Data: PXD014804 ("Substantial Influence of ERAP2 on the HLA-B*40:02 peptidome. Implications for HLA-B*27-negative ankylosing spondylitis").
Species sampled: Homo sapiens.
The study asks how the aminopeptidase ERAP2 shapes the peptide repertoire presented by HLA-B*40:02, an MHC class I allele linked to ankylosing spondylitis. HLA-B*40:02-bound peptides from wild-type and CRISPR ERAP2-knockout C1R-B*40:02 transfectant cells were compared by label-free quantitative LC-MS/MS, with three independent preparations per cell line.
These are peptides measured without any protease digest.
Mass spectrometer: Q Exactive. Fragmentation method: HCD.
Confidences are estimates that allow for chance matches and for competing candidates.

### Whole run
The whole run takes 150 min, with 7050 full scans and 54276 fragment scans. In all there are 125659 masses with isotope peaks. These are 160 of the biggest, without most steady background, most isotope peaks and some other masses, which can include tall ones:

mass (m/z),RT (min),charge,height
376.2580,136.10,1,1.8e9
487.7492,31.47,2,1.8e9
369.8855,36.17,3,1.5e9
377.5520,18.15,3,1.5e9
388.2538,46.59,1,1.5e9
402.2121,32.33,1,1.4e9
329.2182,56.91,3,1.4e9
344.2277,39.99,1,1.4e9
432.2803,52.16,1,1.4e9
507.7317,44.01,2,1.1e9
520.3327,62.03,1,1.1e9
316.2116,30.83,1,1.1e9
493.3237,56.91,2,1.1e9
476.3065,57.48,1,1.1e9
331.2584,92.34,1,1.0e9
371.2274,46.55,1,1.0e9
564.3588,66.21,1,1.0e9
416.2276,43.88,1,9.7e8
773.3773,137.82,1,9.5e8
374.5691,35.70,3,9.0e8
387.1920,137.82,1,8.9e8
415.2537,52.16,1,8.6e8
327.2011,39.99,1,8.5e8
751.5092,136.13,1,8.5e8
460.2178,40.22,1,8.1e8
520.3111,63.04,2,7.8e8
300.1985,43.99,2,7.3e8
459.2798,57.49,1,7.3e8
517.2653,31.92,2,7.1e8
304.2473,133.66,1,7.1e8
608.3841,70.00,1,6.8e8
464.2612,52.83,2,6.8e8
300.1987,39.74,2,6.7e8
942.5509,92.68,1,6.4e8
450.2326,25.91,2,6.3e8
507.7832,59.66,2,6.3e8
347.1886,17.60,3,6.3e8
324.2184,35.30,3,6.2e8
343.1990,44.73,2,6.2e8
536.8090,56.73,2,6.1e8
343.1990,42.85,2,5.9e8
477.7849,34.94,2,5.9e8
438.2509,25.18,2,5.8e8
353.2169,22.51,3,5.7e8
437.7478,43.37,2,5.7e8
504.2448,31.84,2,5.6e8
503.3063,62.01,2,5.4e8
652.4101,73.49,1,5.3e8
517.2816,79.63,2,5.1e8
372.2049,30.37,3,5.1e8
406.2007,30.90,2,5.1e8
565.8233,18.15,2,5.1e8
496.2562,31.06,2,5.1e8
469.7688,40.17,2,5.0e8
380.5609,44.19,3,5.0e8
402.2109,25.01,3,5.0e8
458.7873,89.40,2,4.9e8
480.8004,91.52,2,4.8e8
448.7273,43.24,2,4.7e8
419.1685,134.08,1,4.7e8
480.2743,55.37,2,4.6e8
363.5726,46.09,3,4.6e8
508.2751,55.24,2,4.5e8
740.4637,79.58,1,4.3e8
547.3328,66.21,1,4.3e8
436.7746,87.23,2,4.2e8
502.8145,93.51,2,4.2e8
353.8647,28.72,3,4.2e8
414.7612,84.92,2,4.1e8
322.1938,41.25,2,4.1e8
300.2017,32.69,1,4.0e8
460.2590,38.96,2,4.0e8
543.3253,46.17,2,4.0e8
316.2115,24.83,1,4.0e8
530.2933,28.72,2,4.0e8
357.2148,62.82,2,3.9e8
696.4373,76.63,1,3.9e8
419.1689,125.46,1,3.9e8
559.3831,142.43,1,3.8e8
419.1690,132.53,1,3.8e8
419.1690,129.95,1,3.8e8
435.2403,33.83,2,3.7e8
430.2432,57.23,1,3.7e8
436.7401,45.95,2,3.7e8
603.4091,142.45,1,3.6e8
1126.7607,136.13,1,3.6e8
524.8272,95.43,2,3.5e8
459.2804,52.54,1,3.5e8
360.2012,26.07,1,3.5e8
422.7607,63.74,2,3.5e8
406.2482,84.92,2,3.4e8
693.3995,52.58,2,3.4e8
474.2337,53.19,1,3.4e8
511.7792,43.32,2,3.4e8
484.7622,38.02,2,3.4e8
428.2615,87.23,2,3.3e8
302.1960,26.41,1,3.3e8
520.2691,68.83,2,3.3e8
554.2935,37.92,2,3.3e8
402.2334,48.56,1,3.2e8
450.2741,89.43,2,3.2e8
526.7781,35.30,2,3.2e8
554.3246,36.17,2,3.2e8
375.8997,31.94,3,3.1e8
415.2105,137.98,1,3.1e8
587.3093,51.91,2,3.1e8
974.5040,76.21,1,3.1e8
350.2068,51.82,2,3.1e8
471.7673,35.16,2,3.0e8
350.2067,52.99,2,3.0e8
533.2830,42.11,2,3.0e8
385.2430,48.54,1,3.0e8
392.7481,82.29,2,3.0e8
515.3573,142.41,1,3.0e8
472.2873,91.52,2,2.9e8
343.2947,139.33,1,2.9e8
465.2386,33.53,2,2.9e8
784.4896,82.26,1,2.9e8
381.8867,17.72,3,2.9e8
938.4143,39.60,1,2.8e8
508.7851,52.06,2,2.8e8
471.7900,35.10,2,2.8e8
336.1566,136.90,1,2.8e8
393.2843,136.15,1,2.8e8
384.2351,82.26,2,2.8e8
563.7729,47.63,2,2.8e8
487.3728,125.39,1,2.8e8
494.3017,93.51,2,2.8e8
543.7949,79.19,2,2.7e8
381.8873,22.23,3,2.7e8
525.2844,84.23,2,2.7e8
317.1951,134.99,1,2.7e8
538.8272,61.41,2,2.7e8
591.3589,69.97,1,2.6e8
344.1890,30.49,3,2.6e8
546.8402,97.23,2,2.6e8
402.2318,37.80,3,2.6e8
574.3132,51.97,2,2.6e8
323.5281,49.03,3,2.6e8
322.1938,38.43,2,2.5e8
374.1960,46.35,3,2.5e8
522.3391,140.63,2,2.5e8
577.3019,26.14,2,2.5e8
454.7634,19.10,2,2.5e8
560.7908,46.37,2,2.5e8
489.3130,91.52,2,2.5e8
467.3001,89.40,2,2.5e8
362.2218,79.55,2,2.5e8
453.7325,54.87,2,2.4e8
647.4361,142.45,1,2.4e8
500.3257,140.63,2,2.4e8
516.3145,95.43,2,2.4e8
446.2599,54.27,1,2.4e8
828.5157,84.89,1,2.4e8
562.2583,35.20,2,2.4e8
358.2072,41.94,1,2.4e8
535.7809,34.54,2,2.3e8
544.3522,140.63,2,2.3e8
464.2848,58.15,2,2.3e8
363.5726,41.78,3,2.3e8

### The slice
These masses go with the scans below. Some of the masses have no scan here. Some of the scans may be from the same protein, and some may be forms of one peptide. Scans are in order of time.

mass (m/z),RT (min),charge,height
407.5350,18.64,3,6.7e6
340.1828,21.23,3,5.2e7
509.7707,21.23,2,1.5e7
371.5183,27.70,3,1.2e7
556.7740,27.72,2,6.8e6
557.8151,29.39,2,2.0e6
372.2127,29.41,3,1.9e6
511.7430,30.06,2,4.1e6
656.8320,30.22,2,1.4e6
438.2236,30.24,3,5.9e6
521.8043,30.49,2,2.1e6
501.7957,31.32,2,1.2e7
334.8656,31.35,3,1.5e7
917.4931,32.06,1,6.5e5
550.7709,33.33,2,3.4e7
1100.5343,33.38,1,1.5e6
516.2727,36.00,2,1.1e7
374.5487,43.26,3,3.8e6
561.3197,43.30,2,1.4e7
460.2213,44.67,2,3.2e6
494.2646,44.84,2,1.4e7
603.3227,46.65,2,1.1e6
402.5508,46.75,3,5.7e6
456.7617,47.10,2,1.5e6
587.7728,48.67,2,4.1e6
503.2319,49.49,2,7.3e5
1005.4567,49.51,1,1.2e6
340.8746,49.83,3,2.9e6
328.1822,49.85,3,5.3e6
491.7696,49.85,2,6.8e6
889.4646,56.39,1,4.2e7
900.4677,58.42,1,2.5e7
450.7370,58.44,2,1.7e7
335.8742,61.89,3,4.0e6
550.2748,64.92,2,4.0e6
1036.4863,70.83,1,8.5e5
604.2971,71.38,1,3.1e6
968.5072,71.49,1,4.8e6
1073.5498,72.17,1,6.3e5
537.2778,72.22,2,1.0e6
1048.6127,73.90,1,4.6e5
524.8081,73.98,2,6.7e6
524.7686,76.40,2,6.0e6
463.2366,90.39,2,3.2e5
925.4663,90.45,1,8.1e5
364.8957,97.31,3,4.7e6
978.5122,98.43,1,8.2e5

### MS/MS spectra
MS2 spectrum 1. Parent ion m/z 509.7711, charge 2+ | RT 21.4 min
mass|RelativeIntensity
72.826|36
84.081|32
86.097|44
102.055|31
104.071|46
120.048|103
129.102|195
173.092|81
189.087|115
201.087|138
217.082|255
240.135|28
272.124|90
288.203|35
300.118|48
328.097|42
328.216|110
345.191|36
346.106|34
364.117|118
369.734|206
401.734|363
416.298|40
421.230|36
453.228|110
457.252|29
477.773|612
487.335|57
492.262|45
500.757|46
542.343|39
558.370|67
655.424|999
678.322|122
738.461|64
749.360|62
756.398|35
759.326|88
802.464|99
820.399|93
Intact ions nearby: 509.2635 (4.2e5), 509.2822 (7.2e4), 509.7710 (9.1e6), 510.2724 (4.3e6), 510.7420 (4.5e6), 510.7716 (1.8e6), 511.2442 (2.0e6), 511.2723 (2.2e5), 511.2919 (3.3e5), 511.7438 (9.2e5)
Putative peptide: SEM[Oxidation]PAAKRL
P(correct): 0.99
Runners-up: none
Matched peaks: 288.203 is y2, 416.298 is y3, 487.335 is y4, 558.370 is y5, 655.424 is y6, 328.216 is y6++, 802.464 is y7, 401.734 is y7++, 217.082 is b2, 364.117 is b3, 738.461 is y7-CH4SO, 369.734 is y7-CH4SO++, 457.252 is y8-H2O++, 300.118 is b3-CH4SO, 346.106 is b3-H2O, 189.087 is a2, 477.773 is precursor-CH4SO++, 240.135 is int(PAA), 84.081 is K-NH3 immonium, 86.097 is L/I immonium, 102.055 is E immonium

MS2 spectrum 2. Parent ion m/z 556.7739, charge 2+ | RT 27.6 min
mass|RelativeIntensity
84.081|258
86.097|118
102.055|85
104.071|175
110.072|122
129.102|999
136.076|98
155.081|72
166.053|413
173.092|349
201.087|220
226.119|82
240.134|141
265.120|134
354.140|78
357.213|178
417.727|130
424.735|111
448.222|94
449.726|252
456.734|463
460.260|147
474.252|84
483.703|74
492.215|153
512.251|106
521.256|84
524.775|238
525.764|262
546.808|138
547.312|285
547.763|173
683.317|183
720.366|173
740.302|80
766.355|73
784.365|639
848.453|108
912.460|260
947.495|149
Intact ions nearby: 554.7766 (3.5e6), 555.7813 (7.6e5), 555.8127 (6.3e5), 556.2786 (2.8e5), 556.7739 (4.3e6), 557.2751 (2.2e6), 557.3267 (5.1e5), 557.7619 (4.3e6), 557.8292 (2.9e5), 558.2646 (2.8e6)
Putative peptide: AEKTDRFVM[Oxidation]
P(correct): 0.99
Runners-up: none
Matched peaks: 166.053 is y1, 265.120 is y2, 683.317 is y5, 784.365 is y6, 912.460 is y7, 456.734 is y7++, 521.256 is y8++, 201.087 is b2, 947.495 is b8, 474.252 is b8++, 720.366 is y6-CH4SO, 766.355 is y6-H2O, 424.735 is y7-CH4SO++, 448.222 is y7-NH3++, 512.251 is y8-H2O++, 173.092 is a2, 524.775 is precursor-CH4SO++, 547.763 is precursor-H2O++, 84.081 is K-NH3 immonium, 102.055 is E immonium

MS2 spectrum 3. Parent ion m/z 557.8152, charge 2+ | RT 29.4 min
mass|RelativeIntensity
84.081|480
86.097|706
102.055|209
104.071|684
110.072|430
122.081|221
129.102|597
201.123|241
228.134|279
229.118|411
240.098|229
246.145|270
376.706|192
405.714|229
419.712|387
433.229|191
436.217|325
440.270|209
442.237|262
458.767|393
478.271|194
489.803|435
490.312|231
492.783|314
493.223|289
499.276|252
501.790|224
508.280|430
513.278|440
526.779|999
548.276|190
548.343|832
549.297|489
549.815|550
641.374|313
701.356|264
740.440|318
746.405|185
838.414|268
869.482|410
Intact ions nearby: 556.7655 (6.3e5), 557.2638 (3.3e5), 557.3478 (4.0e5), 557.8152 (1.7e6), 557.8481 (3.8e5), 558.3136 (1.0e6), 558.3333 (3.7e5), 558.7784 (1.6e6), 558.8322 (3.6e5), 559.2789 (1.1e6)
Putative peptide: REQVKVEQV
P(correct): 0.99
Runners-up: none
Matched peaks: 246.145 is y2, 513.278 is b4, 641.374 is b5, 740.440 is b6, 869.482 is b7, 499.276 is b8++, 228.134 is y2-H2O, 229.118 is y2-NH3, 549.297 is precursor-NH3++, 84.081 is K-NH3 immonium, 102.055 is E immonium

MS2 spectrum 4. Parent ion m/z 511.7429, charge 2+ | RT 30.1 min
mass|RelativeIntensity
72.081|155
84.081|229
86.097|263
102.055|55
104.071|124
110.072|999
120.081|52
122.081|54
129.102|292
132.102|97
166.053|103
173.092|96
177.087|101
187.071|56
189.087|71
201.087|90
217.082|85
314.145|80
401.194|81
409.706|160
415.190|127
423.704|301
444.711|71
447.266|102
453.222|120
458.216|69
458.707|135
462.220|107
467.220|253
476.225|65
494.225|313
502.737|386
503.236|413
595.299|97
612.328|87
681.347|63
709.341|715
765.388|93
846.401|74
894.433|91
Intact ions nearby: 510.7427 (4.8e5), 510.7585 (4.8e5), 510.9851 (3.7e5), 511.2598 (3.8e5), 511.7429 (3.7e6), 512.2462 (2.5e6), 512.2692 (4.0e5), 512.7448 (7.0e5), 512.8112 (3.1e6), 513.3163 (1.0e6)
Putative peptide: unidentified

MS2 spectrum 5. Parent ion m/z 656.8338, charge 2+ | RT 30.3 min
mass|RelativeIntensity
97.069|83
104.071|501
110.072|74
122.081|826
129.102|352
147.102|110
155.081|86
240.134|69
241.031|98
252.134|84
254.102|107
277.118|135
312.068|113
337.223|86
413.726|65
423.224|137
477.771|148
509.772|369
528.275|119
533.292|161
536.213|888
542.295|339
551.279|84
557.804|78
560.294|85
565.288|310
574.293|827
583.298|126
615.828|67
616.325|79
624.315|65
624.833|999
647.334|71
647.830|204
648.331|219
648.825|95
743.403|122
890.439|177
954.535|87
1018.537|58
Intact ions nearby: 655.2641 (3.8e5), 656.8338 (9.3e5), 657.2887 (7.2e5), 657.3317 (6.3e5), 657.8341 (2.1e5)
Putative peptide: KERESIM[Oxidation]KEF
P(correct): 0.90
Runners-up: none
Matched peaks: 423.224 is y3, 743.403 is b6, 890.439 is b7, 1018.537 is b8, 509.772 is b8++, 574.293 is b9++, 277.118 is y2-H2O, 240.134 is b2-H2O, 954.535 is b8-CH4SO, 565.288 is b9-H2O++, 624.833 is precursor-CH4SO++, 647.830 is precursor-H2O++, 648.331 is precursor-H2O++ isotope

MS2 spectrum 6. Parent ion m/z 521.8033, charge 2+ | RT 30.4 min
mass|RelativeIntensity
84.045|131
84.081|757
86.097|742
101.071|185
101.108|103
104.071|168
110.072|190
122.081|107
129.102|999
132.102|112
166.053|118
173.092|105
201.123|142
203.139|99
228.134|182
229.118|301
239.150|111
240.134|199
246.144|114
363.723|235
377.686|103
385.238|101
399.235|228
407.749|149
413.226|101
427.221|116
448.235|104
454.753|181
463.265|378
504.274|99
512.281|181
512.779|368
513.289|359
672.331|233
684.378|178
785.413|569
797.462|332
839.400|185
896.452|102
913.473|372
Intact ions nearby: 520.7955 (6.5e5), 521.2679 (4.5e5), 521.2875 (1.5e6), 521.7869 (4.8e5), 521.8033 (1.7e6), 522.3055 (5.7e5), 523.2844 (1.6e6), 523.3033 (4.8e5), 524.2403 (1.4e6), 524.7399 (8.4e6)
Putative peptide: KERQAALQV
P(correct): 0.75
Runners-up: other (0.25)
Matched peaks: 246.144 is y2, 684.378 is b6, 797.462 is b7, 399.235 is b7++, 463.265 is b8++, 228.134 is y2-H2O, 229.118 is y2-NH3, 240.134 is b2-H2O, 454.753 is b8-NH3++, 101.108 is a1, 513.289 is precursor-NH3++, 84.045 is E-H2O immonium, 84.081 is K-NH3 immonium, 86.097 is L/I immonium, 101.071 is Q immonium

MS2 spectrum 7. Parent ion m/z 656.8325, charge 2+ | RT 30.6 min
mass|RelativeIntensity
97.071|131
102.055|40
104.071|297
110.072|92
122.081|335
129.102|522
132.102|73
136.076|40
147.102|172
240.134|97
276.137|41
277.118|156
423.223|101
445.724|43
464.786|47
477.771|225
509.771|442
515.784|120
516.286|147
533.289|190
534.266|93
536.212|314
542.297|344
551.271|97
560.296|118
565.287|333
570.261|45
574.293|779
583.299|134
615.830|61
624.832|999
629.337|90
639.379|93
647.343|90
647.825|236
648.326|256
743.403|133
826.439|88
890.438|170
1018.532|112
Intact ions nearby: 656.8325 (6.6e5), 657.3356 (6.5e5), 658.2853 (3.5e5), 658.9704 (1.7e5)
The same precursor as scan 5 and at about the same time. Recurring here: scan 5's b6, b7, b8, b8++, b9++ and y3.
Putative peptide: KERESIM[Oxidation]KEF
P(correct): 0.90
Runners-up: none
Matched peaks: 423.223 is y3, 570.261 is y4, 743.403 is b6, 890.438 is b7, 445.724 is b7++, 1018.532 is b8, 509.771 is b8++, 574.293 is b9++, 277.118 is y2-H2O, 240.134 is b2-H2O, 826.439 is b7-CH4SO, 565.287 is b9-H2O++, 624.832 is precursor-CH4SO++, 647.825 is precursor-H2O++, 102.055 is E immonium, 648.326 is precursor-H2O++ isotope

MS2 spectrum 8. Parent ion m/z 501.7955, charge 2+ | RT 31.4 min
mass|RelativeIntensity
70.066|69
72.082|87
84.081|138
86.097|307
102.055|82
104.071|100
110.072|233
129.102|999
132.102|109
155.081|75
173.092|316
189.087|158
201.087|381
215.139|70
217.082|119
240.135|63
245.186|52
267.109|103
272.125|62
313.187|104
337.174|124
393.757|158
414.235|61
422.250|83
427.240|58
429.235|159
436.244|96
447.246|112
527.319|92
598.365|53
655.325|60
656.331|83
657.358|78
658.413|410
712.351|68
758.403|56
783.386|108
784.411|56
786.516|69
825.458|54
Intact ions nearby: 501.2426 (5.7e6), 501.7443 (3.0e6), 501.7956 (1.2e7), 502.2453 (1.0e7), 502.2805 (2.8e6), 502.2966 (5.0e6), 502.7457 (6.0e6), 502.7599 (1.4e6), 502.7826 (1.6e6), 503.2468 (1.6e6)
Putative peptide: SEKPSKTLL
P(correct): 0.99
Runners-up: none
Matched peaks: 132.102 is y1, 245.186 is y2, 658.413 is y6, 786.516 is y7, 393.757 is y7++, 217.082 is b2, 657.358 is b6, 758.403 is b7, 436.244 is b8++, 427.240 is b8-H2O++, 189.087 is a2, 313.187 is int(KPS), 414.235 is int(PSKT), 527.319 is int(PSKTL), 70.066 is P immonium, 84.081 is K-NH3 immonium, 86.097 is L/I immonium, 102.055 is E immonium

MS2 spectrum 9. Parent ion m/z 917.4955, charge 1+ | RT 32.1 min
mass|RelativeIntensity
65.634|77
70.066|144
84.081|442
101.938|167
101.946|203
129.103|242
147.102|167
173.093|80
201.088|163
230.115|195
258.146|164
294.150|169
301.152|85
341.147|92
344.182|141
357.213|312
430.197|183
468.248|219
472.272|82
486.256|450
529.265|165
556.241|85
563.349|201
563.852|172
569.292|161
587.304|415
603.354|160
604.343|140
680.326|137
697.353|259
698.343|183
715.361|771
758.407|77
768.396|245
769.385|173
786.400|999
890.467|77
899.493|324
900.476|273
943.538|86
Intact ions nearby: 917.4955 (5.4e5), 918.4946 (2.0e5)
Putative peptide: KEVETQAL
P(correct): 0.99
Runners-up: none
Matched peaks: 258.146 is b2, 357.213 is b3, 486.256 is b4, 587.304 is b5, 715.361 is b6, 786.400 is b7, 468.248 is b4-H2O, 569.292 is b5-H2O, 697.353 is b6-H2O, 768.396 is b7-H2O, 758.407 is a7, 900.476 is precursor-NH3, 230.115 is int(TQ), 301.152 is int(TQA), 430.197 is int(ETQA), 84.081 is K-NH3 immonium

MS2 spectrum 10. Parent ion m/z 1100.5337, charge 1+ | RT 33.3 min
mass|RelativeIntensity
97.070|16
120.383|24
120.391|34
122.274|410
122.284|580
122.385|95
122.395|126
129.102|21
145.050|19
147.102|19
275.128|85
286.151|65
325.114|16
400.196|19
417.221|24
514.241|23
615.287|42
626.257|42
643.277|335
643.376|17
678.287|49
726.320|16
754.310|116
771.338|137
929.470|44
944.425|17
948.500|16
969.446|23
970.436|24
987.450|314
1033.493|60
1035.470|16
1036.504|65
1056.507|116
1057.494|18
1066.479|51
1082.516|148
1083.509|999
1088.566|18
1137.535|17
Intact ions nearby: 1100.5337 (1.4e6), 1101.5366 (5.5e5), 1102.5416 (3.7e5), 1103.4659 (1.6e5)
Putative peptide: RENNEQPTL
P(correct): 0.99
Runners-up: none
Matched peaks: 944.425 is y8, 286.151 is b2, 400.196 is b3, 514.241 is b4, 643.277 is b5, 771.338 is b6, 969.446 is b8, 626.257 is b5-NH3, 754.310 is b6-NH3, 615.287 is a5, 1082.516 is precursor-H2O, 1083.509 is precursor-NH3

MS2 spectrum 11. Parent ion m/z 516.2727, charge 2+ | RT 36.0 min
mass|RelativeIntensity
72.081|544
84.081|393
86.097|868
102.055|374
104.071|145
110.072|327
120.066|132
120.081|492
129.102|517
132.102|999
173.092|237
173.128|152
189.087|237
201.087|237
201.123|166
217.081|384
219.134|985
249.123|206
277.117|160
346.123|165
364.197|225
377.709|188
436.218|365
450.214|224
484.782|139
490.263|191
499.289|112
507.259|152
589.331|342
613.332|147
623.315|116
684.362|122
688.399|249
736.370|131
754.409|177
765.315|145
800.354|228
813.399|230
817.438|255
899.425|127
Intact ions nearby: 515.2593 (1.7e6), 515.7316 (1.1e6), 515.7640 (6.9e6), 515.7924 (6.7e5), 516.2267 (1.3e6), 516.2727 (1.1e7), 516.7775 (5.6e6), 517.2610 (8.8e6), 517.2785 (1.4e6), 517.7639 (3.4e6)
Putative peptide: AEKVANAESL
P(correct): 0.99
Runners-up: none
Matched peaks: 132.102 is y1, 219.134 is y2, 201.087 is b2, 499.289 is b5, 613.332 is b6, 684.362 is b7, 813.399 is b8, 201.123 is y2-H2O, 173.092 is a2, 507.259 is precursor-H2O++, 72.081 is V immonium, 84.081 is K-NH3 immonium, 86.097 is L/I immonium, 102.055 is E immonium
Likely also present: SEEVVSREV, 2+, precursor 517.26. Ions: 217.081 is b2, 346.123 is b3, 490.263 is y4, 589.331 is y5, 688.399 is y6, 817.438 is y7

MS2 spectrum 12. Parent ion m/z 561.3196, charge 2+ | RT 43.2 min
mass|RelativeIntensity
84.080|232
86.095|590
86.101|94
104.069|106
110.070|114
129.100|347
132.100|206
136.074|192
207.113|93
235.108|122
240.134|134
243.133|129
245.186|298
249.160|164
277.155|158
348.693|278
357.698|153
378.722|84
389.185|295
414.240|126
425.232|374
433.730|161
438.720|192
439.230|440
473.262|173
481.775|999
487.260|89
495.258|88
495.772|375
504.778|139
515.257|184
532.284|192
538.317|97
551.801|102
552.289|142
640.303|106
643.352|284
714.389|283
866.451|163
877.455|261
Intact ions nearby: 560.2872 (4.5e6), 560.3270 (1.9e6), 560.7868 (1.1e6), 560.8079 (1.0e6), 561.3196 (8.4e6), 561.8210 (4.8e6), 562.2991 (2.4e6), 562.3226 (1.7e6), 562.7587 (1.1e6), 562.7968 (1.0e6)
Putative peptide: RETQKAYLL
P(correct): 0.99
Runners-up: none
Matched peaks: 132.100 is y1, 245.186 is y2, 515.257 is b4, 643.352 is b5, 714.389 is b6, 357.698 is b6++, 877.455 is b7, 439.230 is b7++, 495.772 is b8++, 348.693 is b6-H2O++, 487.260 is b8-NH3++, 207.113 is int(AY-CO), 235.108 is int(AY), 249.160 is int(YL-CO), 277.155 is int(YL), 84.080 is K-NH3 immonium, 86.095 is L/I immonium, 136.074 is Y immonium

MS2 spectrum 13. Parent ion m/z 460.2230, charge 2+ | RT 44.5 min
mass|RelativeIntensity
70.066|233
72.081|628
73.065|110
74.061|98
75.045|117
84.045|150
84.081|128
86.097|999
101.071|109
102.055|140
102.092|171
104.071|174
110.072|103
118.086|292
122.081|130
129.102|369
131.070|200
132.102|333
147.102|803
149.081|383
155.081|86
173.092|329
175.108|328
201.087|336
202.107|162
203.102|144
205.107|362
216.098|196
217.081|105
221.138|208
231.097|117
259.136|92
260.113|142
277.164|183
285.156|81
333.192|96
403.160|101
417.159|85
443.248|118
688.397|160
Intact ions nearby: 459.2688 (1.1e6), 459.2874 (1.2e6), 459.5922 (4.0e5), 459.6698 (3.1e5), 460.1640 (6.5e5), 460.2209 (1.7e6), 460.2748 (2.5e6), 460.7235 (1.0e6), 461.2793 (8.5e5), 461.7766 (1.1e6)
Putative peptide: AETDLSQGV
P(correct): 0.95
Runners-up: none
Matched peaks: 118.086 is y1, 175.108 is y2, 201.087 is b2, 417.159 is b4, 285.156 is y3-H2O, 173.092 is a2, 72.081 is V immonium, 74.061 is T immonium, 84.045 is E-H2O immonium, 86.097 is L/I immonium, 101.071 is Q immonium, 102.055 is E immonium

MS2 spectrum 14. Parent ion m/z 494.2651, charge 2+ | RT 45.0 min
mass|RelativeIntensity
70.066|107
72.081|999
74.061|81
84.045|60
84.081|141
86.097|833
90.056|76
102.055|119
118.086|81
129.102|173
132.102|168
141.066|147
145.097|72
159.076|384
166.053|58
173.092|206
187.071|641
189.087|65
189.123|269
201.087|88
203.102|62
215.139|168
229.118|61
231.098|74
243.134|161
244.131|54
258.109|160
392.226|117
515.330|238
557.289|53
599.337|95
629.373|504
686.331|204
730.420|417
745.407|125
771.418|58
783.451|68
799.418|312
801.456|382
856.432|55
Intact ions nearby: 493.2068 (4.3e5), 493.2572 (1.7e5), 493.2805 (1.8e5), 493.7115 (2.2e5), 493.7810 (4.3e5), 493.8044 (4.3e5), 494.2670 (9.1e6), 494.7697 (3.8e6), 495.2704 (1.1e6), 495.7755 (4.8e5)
Putative peptide: GEATNGRLGL
P(correct): 0.99
Runners-up: none
Matched peaks: 132.102 is y1, 189.123 is y2, 515.330 is y5, 629.373 is y6, 730.420 is y7, 801.456 is y8, 187.071 is b2, 258.109 is b3, 856.432 is b9, 783.451 is y8-H2O, 392.226 is y8-H2O++, 159.076 is a2, 145.097 is int(AT-CO), 173.092 is int(AT), 201.087 is int(EA), 74.061 is T immonium, 84.045 is E-H2O immonium, 86.097 is L/I immonium, 102.055 is E immonium

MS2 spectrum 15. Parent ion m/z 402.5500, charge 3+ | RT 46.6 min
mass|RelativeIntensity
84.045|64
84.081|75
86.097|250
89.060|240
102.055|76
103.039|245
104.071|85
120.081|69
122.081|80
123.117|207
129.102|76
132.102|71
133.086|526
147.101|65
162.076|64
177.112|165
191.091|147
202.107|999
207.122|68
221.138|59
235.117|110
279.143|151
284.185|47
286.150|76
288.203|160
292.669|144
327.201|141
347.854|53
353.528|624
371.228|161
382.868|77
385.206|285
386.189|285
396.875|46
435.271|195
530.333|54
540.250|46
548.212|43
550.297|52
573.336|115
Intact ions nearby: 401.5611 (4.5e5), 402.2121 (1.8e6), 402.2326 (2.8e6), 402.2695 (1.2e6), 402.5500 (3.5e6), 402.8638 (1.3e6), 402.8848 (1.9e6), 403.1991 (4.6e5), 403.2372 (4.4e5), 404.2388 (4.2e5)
Putative peptide: RERDVDLRF
P(correct): 0.99
Runners-up: none
Matched peaks: 435.271 is y3, 550.297 is y4, 286.150 is b2, 279.143 is b4++, 386.189 is b6++, 540.250 is b4-NH3, 396.875 is precursor-NH3+++, 84.045 is E-H2O immonium, 86.097 is L/I immonium, 102.055 is E immonium, 120.081 is F immonium

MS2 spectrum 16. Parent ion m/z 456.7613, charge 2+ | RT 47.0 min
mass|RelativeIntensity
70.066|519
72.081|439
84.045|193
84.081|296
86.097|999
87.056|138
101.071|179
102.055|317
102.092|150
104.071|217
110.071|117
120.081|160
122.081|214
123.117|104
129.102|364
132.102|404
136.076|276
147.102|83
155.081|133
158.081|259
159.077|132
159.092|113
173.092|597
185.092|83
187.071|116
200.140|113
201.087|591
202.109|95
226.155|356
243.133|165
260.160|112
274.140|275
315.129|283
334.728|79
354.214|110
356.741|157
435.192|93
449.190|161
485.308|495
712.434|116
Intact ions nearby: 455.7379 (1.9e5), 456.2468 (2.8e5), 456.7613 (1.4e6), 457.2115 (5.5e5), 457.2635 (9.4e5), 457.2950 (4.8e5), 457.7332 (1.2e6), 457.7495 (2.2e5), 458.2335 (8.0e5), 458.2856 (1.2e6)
Putative peptide: AENLPKQL
P(correct): 0.99
Runners-up: none
Matched peaks: 132.102 is y1, 260.160 is y2, 485.308 is y4, 712.434 is y6, 201.087 is b2, 315.129 is b3, 243.133 is y2-NH3, 173.092 is a2, 226.155 is int(PK), 354.214 is int(PKQ), 70.066 is P immonium, 84.045 is E-H2O immonium, 84.081 is K-NH3 immonium, 86.097 is L/I immonium, 87.056 is N immonium, 101.071 is Q immonium, 102.055 is E immonium

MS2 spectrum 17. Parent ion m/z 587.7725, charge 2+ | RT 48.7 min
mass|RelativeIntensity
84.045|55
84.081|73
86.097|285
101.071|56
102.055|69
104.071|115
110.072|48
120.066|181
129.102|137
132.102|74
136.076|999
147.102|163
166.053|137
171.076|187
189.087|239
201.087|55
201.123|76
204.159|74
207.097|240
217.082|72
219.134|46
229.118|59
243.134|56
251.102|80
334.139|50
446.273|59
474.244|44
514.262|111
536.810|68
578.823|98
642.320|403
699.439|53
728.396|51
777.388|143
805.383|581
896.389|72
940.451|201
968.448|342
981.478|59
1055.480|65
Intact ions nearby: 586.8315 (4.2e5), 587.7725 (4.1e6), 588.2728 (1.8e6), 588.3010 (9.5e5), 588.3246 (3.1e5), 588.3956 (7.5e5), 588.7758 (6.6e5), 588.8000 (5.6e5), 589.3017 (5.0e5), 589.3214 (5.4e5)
Putative peptide: RDIEQYYST
P(correct): 0.99
Runners-up: none
Matched peaks: 120.066 is y1, 207.097 is y2, 514.262 is b4, 642.320 is b5, 805.383 is b6, 968.448 is b7, 1055.480 is b8, 102.055 is y1-H2O, 189.087 is y2-H2O, 777.388 is a6, 940.451 is a7, 201.123 is int(DI-CO), 229.118 is int(DI), 243.134 is int(IE), 251.102 is int(YS), 84.045 is E-H2O immonium, 86.097 is L/I immonium, 101.071 is Q immonium, 136.076 is Y immonium

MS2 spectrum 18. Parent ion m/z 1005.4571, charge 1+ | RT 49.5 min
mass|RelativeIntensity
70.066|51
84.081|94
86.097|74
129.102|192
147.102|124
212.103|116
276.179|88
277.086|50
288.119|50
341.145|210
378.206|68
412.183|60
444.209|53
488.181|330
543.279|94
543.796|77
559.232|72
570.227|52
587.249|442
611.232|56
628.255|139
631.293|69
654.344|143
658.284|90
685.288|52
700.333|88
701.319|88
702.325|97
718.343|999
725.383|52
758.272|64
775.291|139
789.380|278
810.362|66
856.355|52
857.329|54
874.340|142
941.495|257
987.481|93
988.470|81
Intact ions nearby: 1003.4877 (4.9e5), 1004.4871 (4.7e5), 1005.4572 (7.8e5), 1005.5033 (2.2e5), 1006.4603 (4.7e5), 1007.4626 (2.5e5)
Putative peptide: SEAPNEM[Oxidation]VI
P(correct): 0.99
Runners-up: none
Matched peaks: 378.206 is y3, 718.343 is y6, 789.380 is y7, 288.119 is b3, 628.255 is b6, 775.291 is b7, 654.344 is y6-CH4SO, 700.333 is y6-H2O, 701.319 is y6-NH3, 725.383 is y7-CH4SO, 611.232 is b6-NH3, 758.272 is b7-NH3, 810.362 is b8-CH4SO, 856.355 is b8-H2O, 857.329 is b8-NH3, 212.103 is int(PN), 277.086 is int(EM[Oxidation]), 341.145 is int(PNE), 412.183 is int(EAPN), 488.181 is int(PNEM[Oxidation]), 587.249 is int(PNEM[Oxidation]V), 70.066 is P immonium, 86.097 is L/I immonium

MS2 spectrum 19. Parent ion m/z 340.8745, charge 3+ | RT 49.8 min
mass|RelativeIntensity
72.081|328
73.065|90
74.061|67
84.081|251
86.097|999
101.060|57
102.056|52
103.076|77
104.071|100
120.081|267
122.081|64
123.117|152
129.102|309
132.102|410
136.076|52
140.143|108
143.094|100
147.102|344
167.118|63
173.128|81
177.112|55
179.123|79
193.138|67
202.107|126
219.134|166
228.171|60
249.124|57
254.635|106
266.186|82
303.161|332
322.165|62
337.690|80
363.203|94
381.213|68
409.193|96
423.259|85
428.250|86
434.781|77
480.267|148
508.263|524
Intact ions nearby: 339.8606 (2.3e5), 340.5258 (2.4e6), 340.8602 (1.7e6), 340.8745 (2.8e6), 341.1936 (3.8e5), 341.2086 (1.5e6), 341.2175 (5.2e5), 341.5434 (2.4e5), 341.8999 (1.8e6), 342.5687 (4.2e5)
Putative peptide: KEGIVFKSL
P(correct): 0.60
Runners-up: KEIGAVKYL (0.15); other (0.25)
Another sequence also explains some of the peaks.
Matched peaks under the best match: 132.102 is y1, 219.134 is y2, 428.250 is b4, 363.203 is int(FKS), 72.081 is V immonium, 84.081 is K-NH3 immonium, 86.097 is L/I immonium, 102.056 is E immonium, 120.081 is F immonium

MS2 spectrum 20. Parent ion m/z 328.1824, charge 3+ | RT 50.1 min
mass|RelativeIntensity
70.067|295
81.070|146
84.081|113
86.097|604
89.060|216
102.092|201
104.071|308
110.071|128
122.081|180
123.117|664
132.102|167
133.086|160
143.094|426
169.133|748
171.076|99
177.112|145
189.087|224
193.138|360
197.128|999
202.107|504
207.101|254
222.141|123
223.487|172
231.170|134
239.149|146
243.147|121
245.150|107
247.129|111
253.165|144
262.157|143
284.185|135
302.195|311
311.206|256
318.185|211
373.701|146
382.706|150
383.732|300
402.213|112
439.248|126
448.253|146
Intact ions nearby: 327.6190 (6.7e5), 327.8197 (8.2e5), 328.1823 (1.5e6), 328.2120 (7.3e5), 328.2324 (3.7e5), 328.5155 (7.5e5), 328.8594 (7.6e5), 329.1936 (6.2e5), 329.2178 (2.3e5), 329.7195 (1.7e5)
Putative peptide: SELRIHDL
P(correct): 0.98
Runners-up: none
Matched peaks: 132.102 is y1, 247.129 is y2, 383.732 is y6++, 448.253 is y7++, 318.185 is y5-H2O++, 439.248 is y7-H2O++, 189.087 is a2, 86.097 is L/I immonium, 110.071 is H immonium

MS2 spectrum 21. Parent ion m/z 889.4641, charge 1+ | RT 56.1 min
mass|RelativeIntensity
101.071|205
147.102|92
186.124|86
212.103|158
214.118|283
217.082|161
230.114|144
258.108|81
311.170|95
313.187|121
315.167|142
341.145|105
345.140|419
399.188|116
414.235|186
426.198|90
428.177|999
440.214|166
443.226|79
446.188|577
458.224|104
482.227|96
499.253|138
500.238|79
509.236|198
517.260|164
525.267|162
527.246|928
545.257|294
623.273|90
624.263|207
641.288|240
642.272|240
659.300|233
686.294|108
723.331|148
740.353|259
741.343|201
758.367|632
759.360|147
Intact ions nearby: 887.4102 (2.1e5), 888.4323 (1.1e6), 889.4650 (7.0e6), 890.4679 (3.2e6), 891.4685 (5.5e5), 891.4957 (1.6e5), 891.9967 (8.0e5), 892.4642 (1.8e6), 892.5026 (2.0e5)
Putative peptide: SEQTVNVL
P(correct): 0.99
Runners-up: none
Matched peaks: 217.082 is b2, 345.140 is b3, 446.188 is b4, 545.257 is b5, 659.300 is b6, 758.367 is b7, 428.177 is b4-H2O, 527.246 is b5-H2O, 641.288 is b6-H2O, 642.272 is b6-NH3, 740.353 is b7-H2O, 741.343 is b7-NH3, 517.260 is a5, 186.124 is int(VN-CO), 212.103 is int(QT-H2O), 214.118 is int(VN), 230.114 is int(QT), 258.108 is int(EQ), 313.187 is int(VNV), 315.167 is int(TVN), 414.235 is int(TVNV), 443.226 is int(QTVN), 458.224 is int(EQTV), 101.071 is Q immonium

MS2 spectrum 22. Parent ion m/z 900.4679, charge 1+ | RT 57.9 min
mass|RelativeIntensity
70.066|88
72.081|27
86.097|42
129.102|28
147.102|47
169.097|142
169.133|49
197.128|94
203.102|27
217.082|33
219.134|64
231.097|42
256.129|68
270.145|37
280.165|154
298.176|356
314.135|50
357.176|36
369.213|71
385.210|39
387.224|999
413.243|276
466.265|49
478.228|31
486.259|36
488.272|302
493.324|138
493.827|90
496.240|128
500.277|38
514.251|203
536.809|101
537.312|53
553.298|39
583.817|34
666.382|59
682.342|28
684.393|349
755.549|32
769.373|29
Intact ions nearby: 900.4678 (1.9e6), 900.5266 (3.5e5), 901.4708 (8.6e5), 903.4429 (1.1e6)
Putative peptide: SEPVTPASL
P(correct): 0.99
Runners-up: none
Matched peaks: 219.134 is y2, 387.224 is y4, 488.272 is y5, 684.393 is y7, 217.082 is b2, 314.135 is b3, 514.251 is b5, 682.342 is b7, 769.373 is b8, 369.213 is y4-H2O, 666.382 is y7-H2O, 496.240 is b5-H2O, 486.259 is a5, 169.097 is int(PA), 169.133 is int(PV-CO), 197.128 is int(PV), 256.129 is int(PAS), 270.145 is int(TPA), 280.165 is int(PVT-H2O), 298.176 is int(PVT), 357.176 is int(TPAS), 466.265 is int(PVTPA), 553.298 is int(PVTPAS), 70.066 is P immonium, 72.081 is V immonium, 86.097 is L/I immonium

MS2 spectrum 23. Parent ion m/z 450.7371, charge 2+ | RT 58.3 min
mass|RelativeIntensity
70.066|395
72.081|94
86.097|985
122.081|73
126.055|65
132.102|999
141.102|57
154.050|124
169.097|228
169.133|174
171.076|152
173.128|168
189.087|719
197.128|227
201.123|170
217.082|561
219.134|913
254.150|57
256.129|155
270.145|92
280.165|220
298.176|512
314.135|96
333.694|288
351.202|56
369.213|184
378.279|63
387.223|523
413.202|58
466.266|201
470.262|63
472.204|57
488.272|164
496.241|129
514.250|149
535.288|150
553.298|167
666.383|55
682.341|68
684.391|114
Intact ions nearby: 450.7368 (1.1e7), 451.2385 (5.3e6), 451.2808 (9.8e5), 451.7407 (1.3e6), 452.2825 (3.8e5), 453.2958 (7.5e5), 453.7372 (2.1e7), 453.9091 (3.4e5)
Same neutral mass as scan 22, at another charge and at about the same time. Shared peaks include that scan's b2, b3, b5, b7, y2, y4, y5 and y7.
Putative peptide: SEPVTPASL
P(correct): 0.99
Runners-up: none
Matched peaks: 132.102 is y1, 219.134 is y2, 387.223 is y4, 488.272 is y5, 684.391 is y7, 217.082 is b2, 314.135 is b3, 413.202 is b4, 514.250 is b5, 682.341 is b7, 201.123 is y2-H2O, 369.213 is y4-H2O, 470.262 is y5-H2O, 666.383 is y7-H2O, 496.241 is b5-H2O, 189.087 is a2, 141.102 is int(PA-CO), 169.097 is int(PA), 169.133 is int(PV-CO), 197.128 is int(PV), 256.129 is int(PAS), 270.145 is int(TPA), 280.165 is int(PVT-H2O), 298.176 is int(PVT), 466.266 is int(PVTPA), 553.298 is int(PVTPAS), 70.066 is P immonium, 72.081 is V immonium, 86.097 is L/I immonium

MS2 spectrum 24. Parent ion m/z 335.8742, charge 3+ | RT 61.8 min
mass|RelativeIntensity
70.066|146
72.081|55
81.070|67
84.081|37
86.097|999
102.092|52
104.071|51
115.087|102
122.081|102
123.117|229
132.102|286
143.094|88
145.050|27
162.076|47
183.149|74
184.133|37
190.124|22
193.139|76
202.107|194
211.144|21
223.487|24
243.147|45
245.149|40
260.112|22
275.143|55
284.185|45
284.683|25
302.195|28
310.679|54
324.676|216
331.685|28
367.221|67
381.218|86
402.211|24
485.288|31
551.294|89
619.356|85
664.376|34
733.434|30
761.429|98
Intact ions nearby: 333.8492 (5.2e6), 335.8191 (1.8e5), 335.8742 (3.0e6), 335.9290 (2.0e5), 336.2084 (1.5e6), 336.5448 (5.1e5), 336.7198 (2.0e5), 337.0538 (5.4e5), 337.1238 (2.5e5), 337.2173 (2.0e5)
Putative peptide: KEHGVPILI
P(correct): 0.85
Runners-up: other (0.15)
Matched peaks: 132.102 is y1, 551.294 is b5, 324.676 is b6++, 761.429 is b7, 381.218 is b7++, 733.434 is a7, 183.149 is int(PI-CO), 211.144 is int(PI), 70.066 is P immonium, 72.081 is V immonium, 84.081 is K-NH3 immonium, 86.097 is L/I immonium

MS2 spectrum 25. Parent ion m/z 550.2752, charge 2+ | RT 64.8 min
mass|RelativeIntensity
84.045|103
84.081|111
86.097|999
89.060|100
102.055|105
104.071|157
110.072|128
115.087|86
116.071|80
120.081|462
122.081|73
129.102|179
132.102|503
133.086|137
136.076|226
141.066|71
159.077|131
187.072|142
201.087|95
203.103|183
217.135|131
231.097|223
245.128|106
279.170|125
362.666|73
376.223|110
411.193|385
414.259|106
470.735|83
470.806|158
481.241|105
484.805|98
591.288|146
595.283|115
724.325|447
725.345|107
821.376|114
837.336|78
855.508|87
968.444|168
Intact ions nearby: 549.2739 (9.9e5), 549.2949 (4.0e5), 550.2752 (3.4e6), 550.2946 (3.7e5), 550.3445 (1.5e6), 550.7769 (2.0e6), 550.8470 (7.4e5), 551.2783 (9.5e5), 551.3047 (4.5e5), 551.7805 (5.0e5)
Putative peptide: TEIHNEPFL
P(correct): 0.99
Runners-up: none
Matched peaks: 132.102 is y1, 279.170 is y2, 376.223 is y3, 231.097 is b2, 481.241 is b4, 595.283 is b5, 724.325 is b6, 362.666 is b6++, 821.376 is b7, 411.193 is b7++, 968.444 is b8, 203.103 is a2, 217.135 is int(PF-CO), 245.128 is int(PF), 84.045 is E-H2O immonium, 86.097 is L/I immonium, 102.055 is E immonium, 110.072 is H immonium, 120.081 is F immonium

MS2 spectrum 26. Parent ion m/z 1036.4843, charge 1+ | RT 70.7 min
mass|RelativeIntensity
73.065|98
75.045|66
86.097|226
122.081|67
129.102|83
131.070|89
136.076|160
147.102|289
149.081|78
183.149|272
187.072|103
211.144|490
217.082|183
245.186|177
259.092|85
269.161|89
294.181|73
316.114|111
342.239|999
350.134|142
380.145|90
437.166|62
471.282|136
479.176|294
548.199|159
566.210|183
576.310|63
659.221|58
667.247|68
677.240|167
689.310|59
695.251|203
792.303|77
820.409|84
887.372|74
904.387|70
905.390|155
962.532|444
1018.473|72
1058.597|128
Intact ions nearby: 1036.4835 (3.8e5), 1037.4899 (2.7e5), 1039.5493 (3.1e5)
Putative peptide: SEYGEEPIL
P(correct): 0.99
Runners-up: none
Matched peaks: 245.186 is y2, 342.239 is y3, 471.282 is y4, 820.409 is y7, 217.082 is b2, 380.145 is b3, 437.166 is b4, 566.210 is b5, 695.251 is b6, 792.303 is b7, 905.390 is b8, 548.199 is b5-H2O, 677.240 is b6-H2O, 887.372 is b8-H2O, 1018.473 is precursor-H2O, 183.149 is int(PI-CO), 187.072 is int(GE), 211.144 is int(PI), 259.092 is int(EE), 316.114 is int(GEE), 350.134 is int(EYG), 479.176 is int(EYGE), 86.097 is L/I immonium, 136.076 is Y immonium

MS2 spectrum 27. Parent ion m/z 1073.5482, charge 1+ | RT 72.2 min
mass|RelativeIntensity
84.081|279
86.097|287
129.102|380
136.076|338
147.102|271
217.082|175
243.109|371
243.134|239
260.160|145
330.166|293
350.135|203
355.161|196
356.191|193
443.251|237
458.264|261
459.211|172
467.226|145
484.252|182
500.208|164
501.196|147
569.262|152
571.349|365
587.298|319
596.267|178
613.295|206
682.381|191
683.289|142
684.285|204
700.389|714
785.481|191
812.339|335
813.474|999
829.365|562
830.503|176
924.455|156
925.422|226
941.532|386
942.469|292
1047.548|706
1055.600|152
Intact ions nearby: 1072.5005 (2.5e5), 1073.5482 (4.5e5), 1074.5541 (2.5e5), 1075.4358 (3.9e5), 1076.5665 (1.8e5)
Putative peptide: SEIEGANQLL
P(correct): 0.99
Runners-up: none
Matched peaks: 217.082 is b2, 330.166 is b3, 459.211 is b4, 829.365 is b8, 942.469 is b9, 569.262 is b6-H2O, 683.289 is b7-H2O, 684.285 is b7-NH3, 812.339 is b8-NH3, 924.455 is b9-H2O, 925.422 is b9-NH3, 243.109 is int(GAN), 356.191 is int(NQL), 86.097 is L/I immonium

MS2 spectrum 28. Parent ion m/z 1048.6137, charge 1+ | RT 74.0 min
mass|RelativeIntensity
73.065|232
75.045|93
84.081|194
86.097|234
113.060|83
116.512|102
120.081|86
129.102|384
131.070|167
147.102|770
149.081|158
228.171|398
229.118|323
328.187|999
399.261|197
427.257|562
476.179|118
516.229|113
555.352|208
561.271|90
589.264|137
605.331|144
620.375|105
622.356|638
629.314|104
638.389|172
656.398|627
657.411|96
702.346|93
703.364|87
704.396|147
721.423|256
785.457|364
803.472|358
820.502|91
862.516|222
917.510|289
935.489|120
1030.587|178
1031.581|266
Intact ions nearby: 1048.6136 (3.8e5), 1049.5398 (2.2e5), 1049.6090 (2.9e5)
Putative peptide: VEVVKTFNL
P(correct): 0.90
Runners-up: none
Matched peaks: 622.356 is y5, 721.423 is y6, 820.502 is y7, 229.118 is b2, 328.187 is b3, 427.257 is b4, 555.352 is b5, 656.398 is b6, 803.472 is b7, 917.510 is b8, 605.331 is y5-NH3, 704.396 is y6-NH3, 638.389 is b6-H2O, 785.457 is b7-H2O, 399.261 is a4, 1030.587 is precursor-H2O, 1031.581 is precursor-NH3, 228.171 is int(VK), 84.081 is K-NH3 immonium, 86.097 is L/I immonium, 120.081 is F immonium

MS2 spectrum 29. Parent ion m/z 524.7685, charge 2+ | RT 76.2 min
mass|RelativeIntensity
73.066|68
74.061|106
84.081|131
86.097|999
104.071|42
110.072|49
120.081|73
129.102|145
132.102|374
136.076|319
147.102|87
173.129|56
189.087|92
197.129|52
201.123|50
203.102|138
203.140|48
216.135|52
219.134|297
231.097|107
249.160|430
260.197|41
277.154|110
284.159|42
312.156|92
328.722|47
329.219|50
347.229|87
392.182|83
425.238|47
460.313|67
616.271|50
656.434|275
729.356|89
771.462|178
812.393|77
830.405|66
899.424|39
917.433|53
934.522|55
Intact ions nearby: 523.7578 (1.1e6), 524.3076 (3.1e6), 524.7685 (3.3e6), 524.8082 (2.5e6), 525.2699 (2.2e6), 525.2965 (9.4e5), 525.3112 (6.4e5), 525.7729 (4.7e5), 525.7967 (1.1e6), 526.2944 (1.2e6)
Putative peptide: KDWEGLTSL
P(correct): 0.99
Runners-up: none
Matched peaks: 132.102 is y1, 219.134 is y2, 616.271 is b5, 729.356 is b6, 830.405 is b7, 917.433 is b8, 201.123 is y2-H2O, 812.393 is b7-H2O, 899.424 is b8-H2O, 216.135 is a2, 189.087 is int(TS), 74.061 is T immonium, 84.081 is K-NH3 immonium, 86.097 is L/I immonium

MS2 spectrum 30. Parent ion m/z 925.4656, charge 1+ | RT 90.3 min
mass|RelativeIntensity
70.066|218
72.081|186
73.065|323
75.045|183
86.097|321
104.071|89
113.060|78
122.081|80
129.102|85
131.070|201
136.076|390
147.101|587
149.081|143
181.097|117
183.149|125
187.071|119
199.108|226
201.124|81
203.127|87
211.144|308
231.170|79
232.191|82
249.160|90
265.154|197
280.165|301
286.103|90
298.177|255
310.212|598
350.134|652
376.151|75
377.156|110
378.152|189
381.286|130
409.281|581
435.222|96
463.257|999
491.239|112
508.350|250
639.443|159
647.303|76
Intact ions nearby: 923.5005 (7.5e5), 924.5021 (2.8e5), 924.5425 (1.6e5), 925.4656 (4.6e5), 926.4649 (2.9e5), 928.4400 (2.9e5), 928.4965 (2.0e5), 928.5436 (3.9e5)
Putative peptide: GEYIPTVF
P(correct): 0.98
Runners-up: none
Matched peaks: 265.154 is y2, 463.257 is y4, 187.071 is b2, 350.134 is b3, 280.165 is int(PTV-H2O), 298.177 is int(PTV), 70.066 is P immonium, 72.081 is V immonium, 86.097 is L/I immonium, 136.076 is Y immonium

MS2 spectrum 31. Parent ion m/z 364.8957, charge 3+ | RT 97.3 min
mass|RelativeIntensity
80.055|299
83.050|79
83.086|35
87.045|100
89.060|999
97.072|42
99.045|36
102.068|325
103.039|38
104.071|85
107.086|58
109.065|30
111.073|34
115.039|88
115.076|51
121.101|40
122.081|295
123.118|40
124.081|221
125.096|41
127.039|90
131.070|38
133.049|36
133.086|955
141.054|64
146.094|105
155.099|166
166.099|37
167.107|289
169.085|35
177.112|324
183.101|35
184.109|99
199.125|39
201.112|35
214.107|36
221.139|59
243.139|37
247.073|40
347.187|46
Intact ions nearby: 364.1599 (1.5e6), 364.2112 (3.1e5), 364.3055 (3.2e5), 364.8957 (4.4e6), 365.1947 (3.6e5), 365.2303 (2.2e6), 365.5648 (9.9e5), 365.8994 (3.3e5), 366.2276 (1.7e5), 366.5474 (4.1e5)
Putative peptide: no reliable match

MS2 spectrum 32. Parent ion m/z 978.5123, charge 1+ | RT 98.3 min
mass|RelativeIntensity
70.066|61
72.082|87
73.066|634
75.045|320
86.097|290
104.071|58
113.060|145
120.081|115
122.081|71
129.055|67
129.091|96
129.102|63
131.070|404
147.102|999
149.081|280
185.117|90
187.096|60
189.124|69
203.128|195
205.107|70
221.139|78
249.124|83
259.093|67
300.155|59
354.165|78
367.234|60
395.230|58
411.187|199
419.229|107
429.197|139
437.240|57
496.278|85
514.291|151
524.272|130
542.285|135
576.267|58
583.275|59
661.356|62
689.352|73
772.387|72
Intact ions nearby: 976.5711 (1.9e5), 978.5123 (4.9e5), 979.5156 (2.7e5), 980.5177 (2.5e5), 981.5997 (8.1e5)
Putative peptide: EELGLFTAV
P(correct): 0.99
Runners-up: none
Matched peaks: 189.124 is y2, 437.240 is y4, 259.093 is b2, 429.197 is b4, 542.285 is b5, 689.352 is b6, 419.229 is y4-H2O, 411.187 is b4-H2O, 524.272 is b5-H2O, 772.387 is b7-H2O, 514.291 is a5, 661.356 is a6, 300.155 is int(ELG), 72.082 is V immonium, 86.097 is L/I immonium, 120.081 is F immonium

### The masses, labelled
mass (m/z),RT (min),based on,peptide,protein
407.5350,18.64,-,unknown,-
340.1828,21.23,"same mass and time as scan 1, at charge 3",SEM[Oxidation]PAAKRL,GTF2F1
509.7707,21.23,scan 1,SEM[Oxidation]PAAKRL,GTF2F1
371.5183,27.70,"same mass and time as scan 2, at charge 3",AEKTDRFVM[Oxidation],TFRC
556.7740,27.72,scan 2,AEKTDRFVM[Oxidation],TFRC
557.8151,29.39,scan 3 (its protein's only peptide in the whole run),REQVKVEQV,BRD1 (rests on one peptide)
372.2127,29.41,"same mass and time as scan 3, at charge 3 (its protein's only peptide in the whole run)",REQVKVEQV,BRD1 (rests on one peptide)
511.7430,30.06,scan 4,unknown,-
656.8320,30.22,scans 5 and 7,KERESIM[Oxidation]KEF,EIF4A3
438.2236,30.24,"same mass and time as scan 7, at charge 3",KERESIM[Oxidation]KEF,EIF4A3
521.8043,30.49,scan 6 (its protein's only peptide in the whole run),KERQAALQV (uncertain),"CAPG, if the peptide is right (rests on one peptide)"
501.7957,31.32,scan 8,SEKPSKTLL,ZFR
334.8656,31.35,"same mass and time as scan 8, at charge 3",SEKPSKTLL,ZFR
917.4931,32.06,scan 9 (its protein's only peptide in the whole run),KEVETQAL,NOP9 (rests on one peptide)
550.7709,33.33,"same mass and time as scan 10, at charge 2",RENNEQPTL,RBM27
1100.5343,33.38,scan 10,RENNEQPTL,RBM27
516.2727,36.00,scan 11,AEKVANAESL,TFRC
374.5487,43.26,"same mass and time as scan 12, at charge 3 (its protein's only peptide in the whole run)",RETQKAYLL,MFSD2A (rests on one peptide)
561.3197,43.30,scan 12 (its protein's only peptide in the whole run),RETQKAYLL,MFSD2A (rests on one peptide)
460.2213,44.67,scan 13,AETDLSQGV,ESYT1
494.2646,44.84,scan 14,GEATNGRLGL,HERC2
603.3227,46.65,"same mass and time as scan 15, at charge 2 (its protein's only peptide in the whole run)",RERDVDLRF,CLCC1 (rests on one peptide)
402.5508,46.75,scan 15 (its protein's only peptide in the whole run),RERDVDLRF,CLCC1 (rests on one peptide)
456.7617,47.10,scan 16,AENLPKQL,ZFR
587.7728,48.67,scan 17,RDIEQYYST,EIF4A3
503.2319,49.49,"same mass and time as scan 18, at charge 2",SEAPNEM[Oxidation]VI,MTF2
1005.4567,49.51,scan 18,SEAPNEM[Oxidation]VI,MTF2
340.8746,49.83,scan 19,KEGIVFKSL (uncertain),"PARP4, if the peptide is right"
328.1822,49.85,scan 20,SELRIHDL,GTF2F1
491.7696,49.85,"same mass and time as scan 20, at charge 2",SELRIHDL,GTF2F1
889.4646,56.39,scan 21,SEQTVNVL,GTF2F1
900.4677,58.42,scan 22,SEPVTPASL,ZFR
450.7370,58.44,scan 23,SEPVTPASL,ZFR
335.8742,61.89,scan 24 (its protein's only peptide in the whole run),KEHGVPILI,GOPC (rests on one peptide)
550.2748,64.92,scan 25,TEIHNEPFL,MKI67
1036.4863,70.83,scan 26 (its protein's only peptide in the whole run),SEYGEEPIL,ZNF609 (rests on one peptide)
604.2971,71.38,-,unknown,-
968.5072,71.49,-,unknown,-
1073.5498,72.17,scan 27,SEIEGANQLL,MDP1
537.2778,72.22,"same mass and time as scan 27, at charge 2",SEIEGANQLL,MDP1
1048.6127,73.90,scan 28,VEVVKTFNL,HDAC2
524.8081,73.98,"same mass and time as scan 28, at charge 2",VEVVKTFNL,HDAC2
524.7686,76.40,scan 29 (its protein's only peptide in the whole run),KDWEGLTSL,STAG3L1 (or a close relative) (rests on one peptide)
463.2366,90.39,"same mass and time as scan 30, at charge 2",GEYIPTVF,RAC1 (or a close relative)
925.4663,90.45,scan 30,GEYIPTVF,RAC1 (or a close relative)
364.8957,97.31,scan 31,unknown,-
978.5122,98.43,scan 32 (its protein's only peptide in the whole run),EELGLFTAV,NR1D1 (rests on one peptide)

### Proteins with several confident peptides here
- Scans 1, 20 and 21: 3 peptides of General transcription factor IIF subunit 1 (GTF2F1, P35269). These scans cover residues 203-210, 415-423 and 486-493 of its 517 residues.
- Scans 2 and 11: 2 peptides of Transferrin receptor protein 1 (TFRC, P02786). These scans cover residues 265-274 and 663-671 of its 760 residues.
- Scans 5, 7 and 17: 2 peptides of Eukaryotic initiation factor 4A-III (EIF4A3, P38919). These scans cover residues 314-323 and 390-398 of its 411 residues.
- Scans 8, 16, 22 and 23: 3 peptides of Zinc finger RNA-binding protein (ZFR, Q96KR1). These scans cover residues 546-554, 813-821 and 825-832 of its 1074 residues.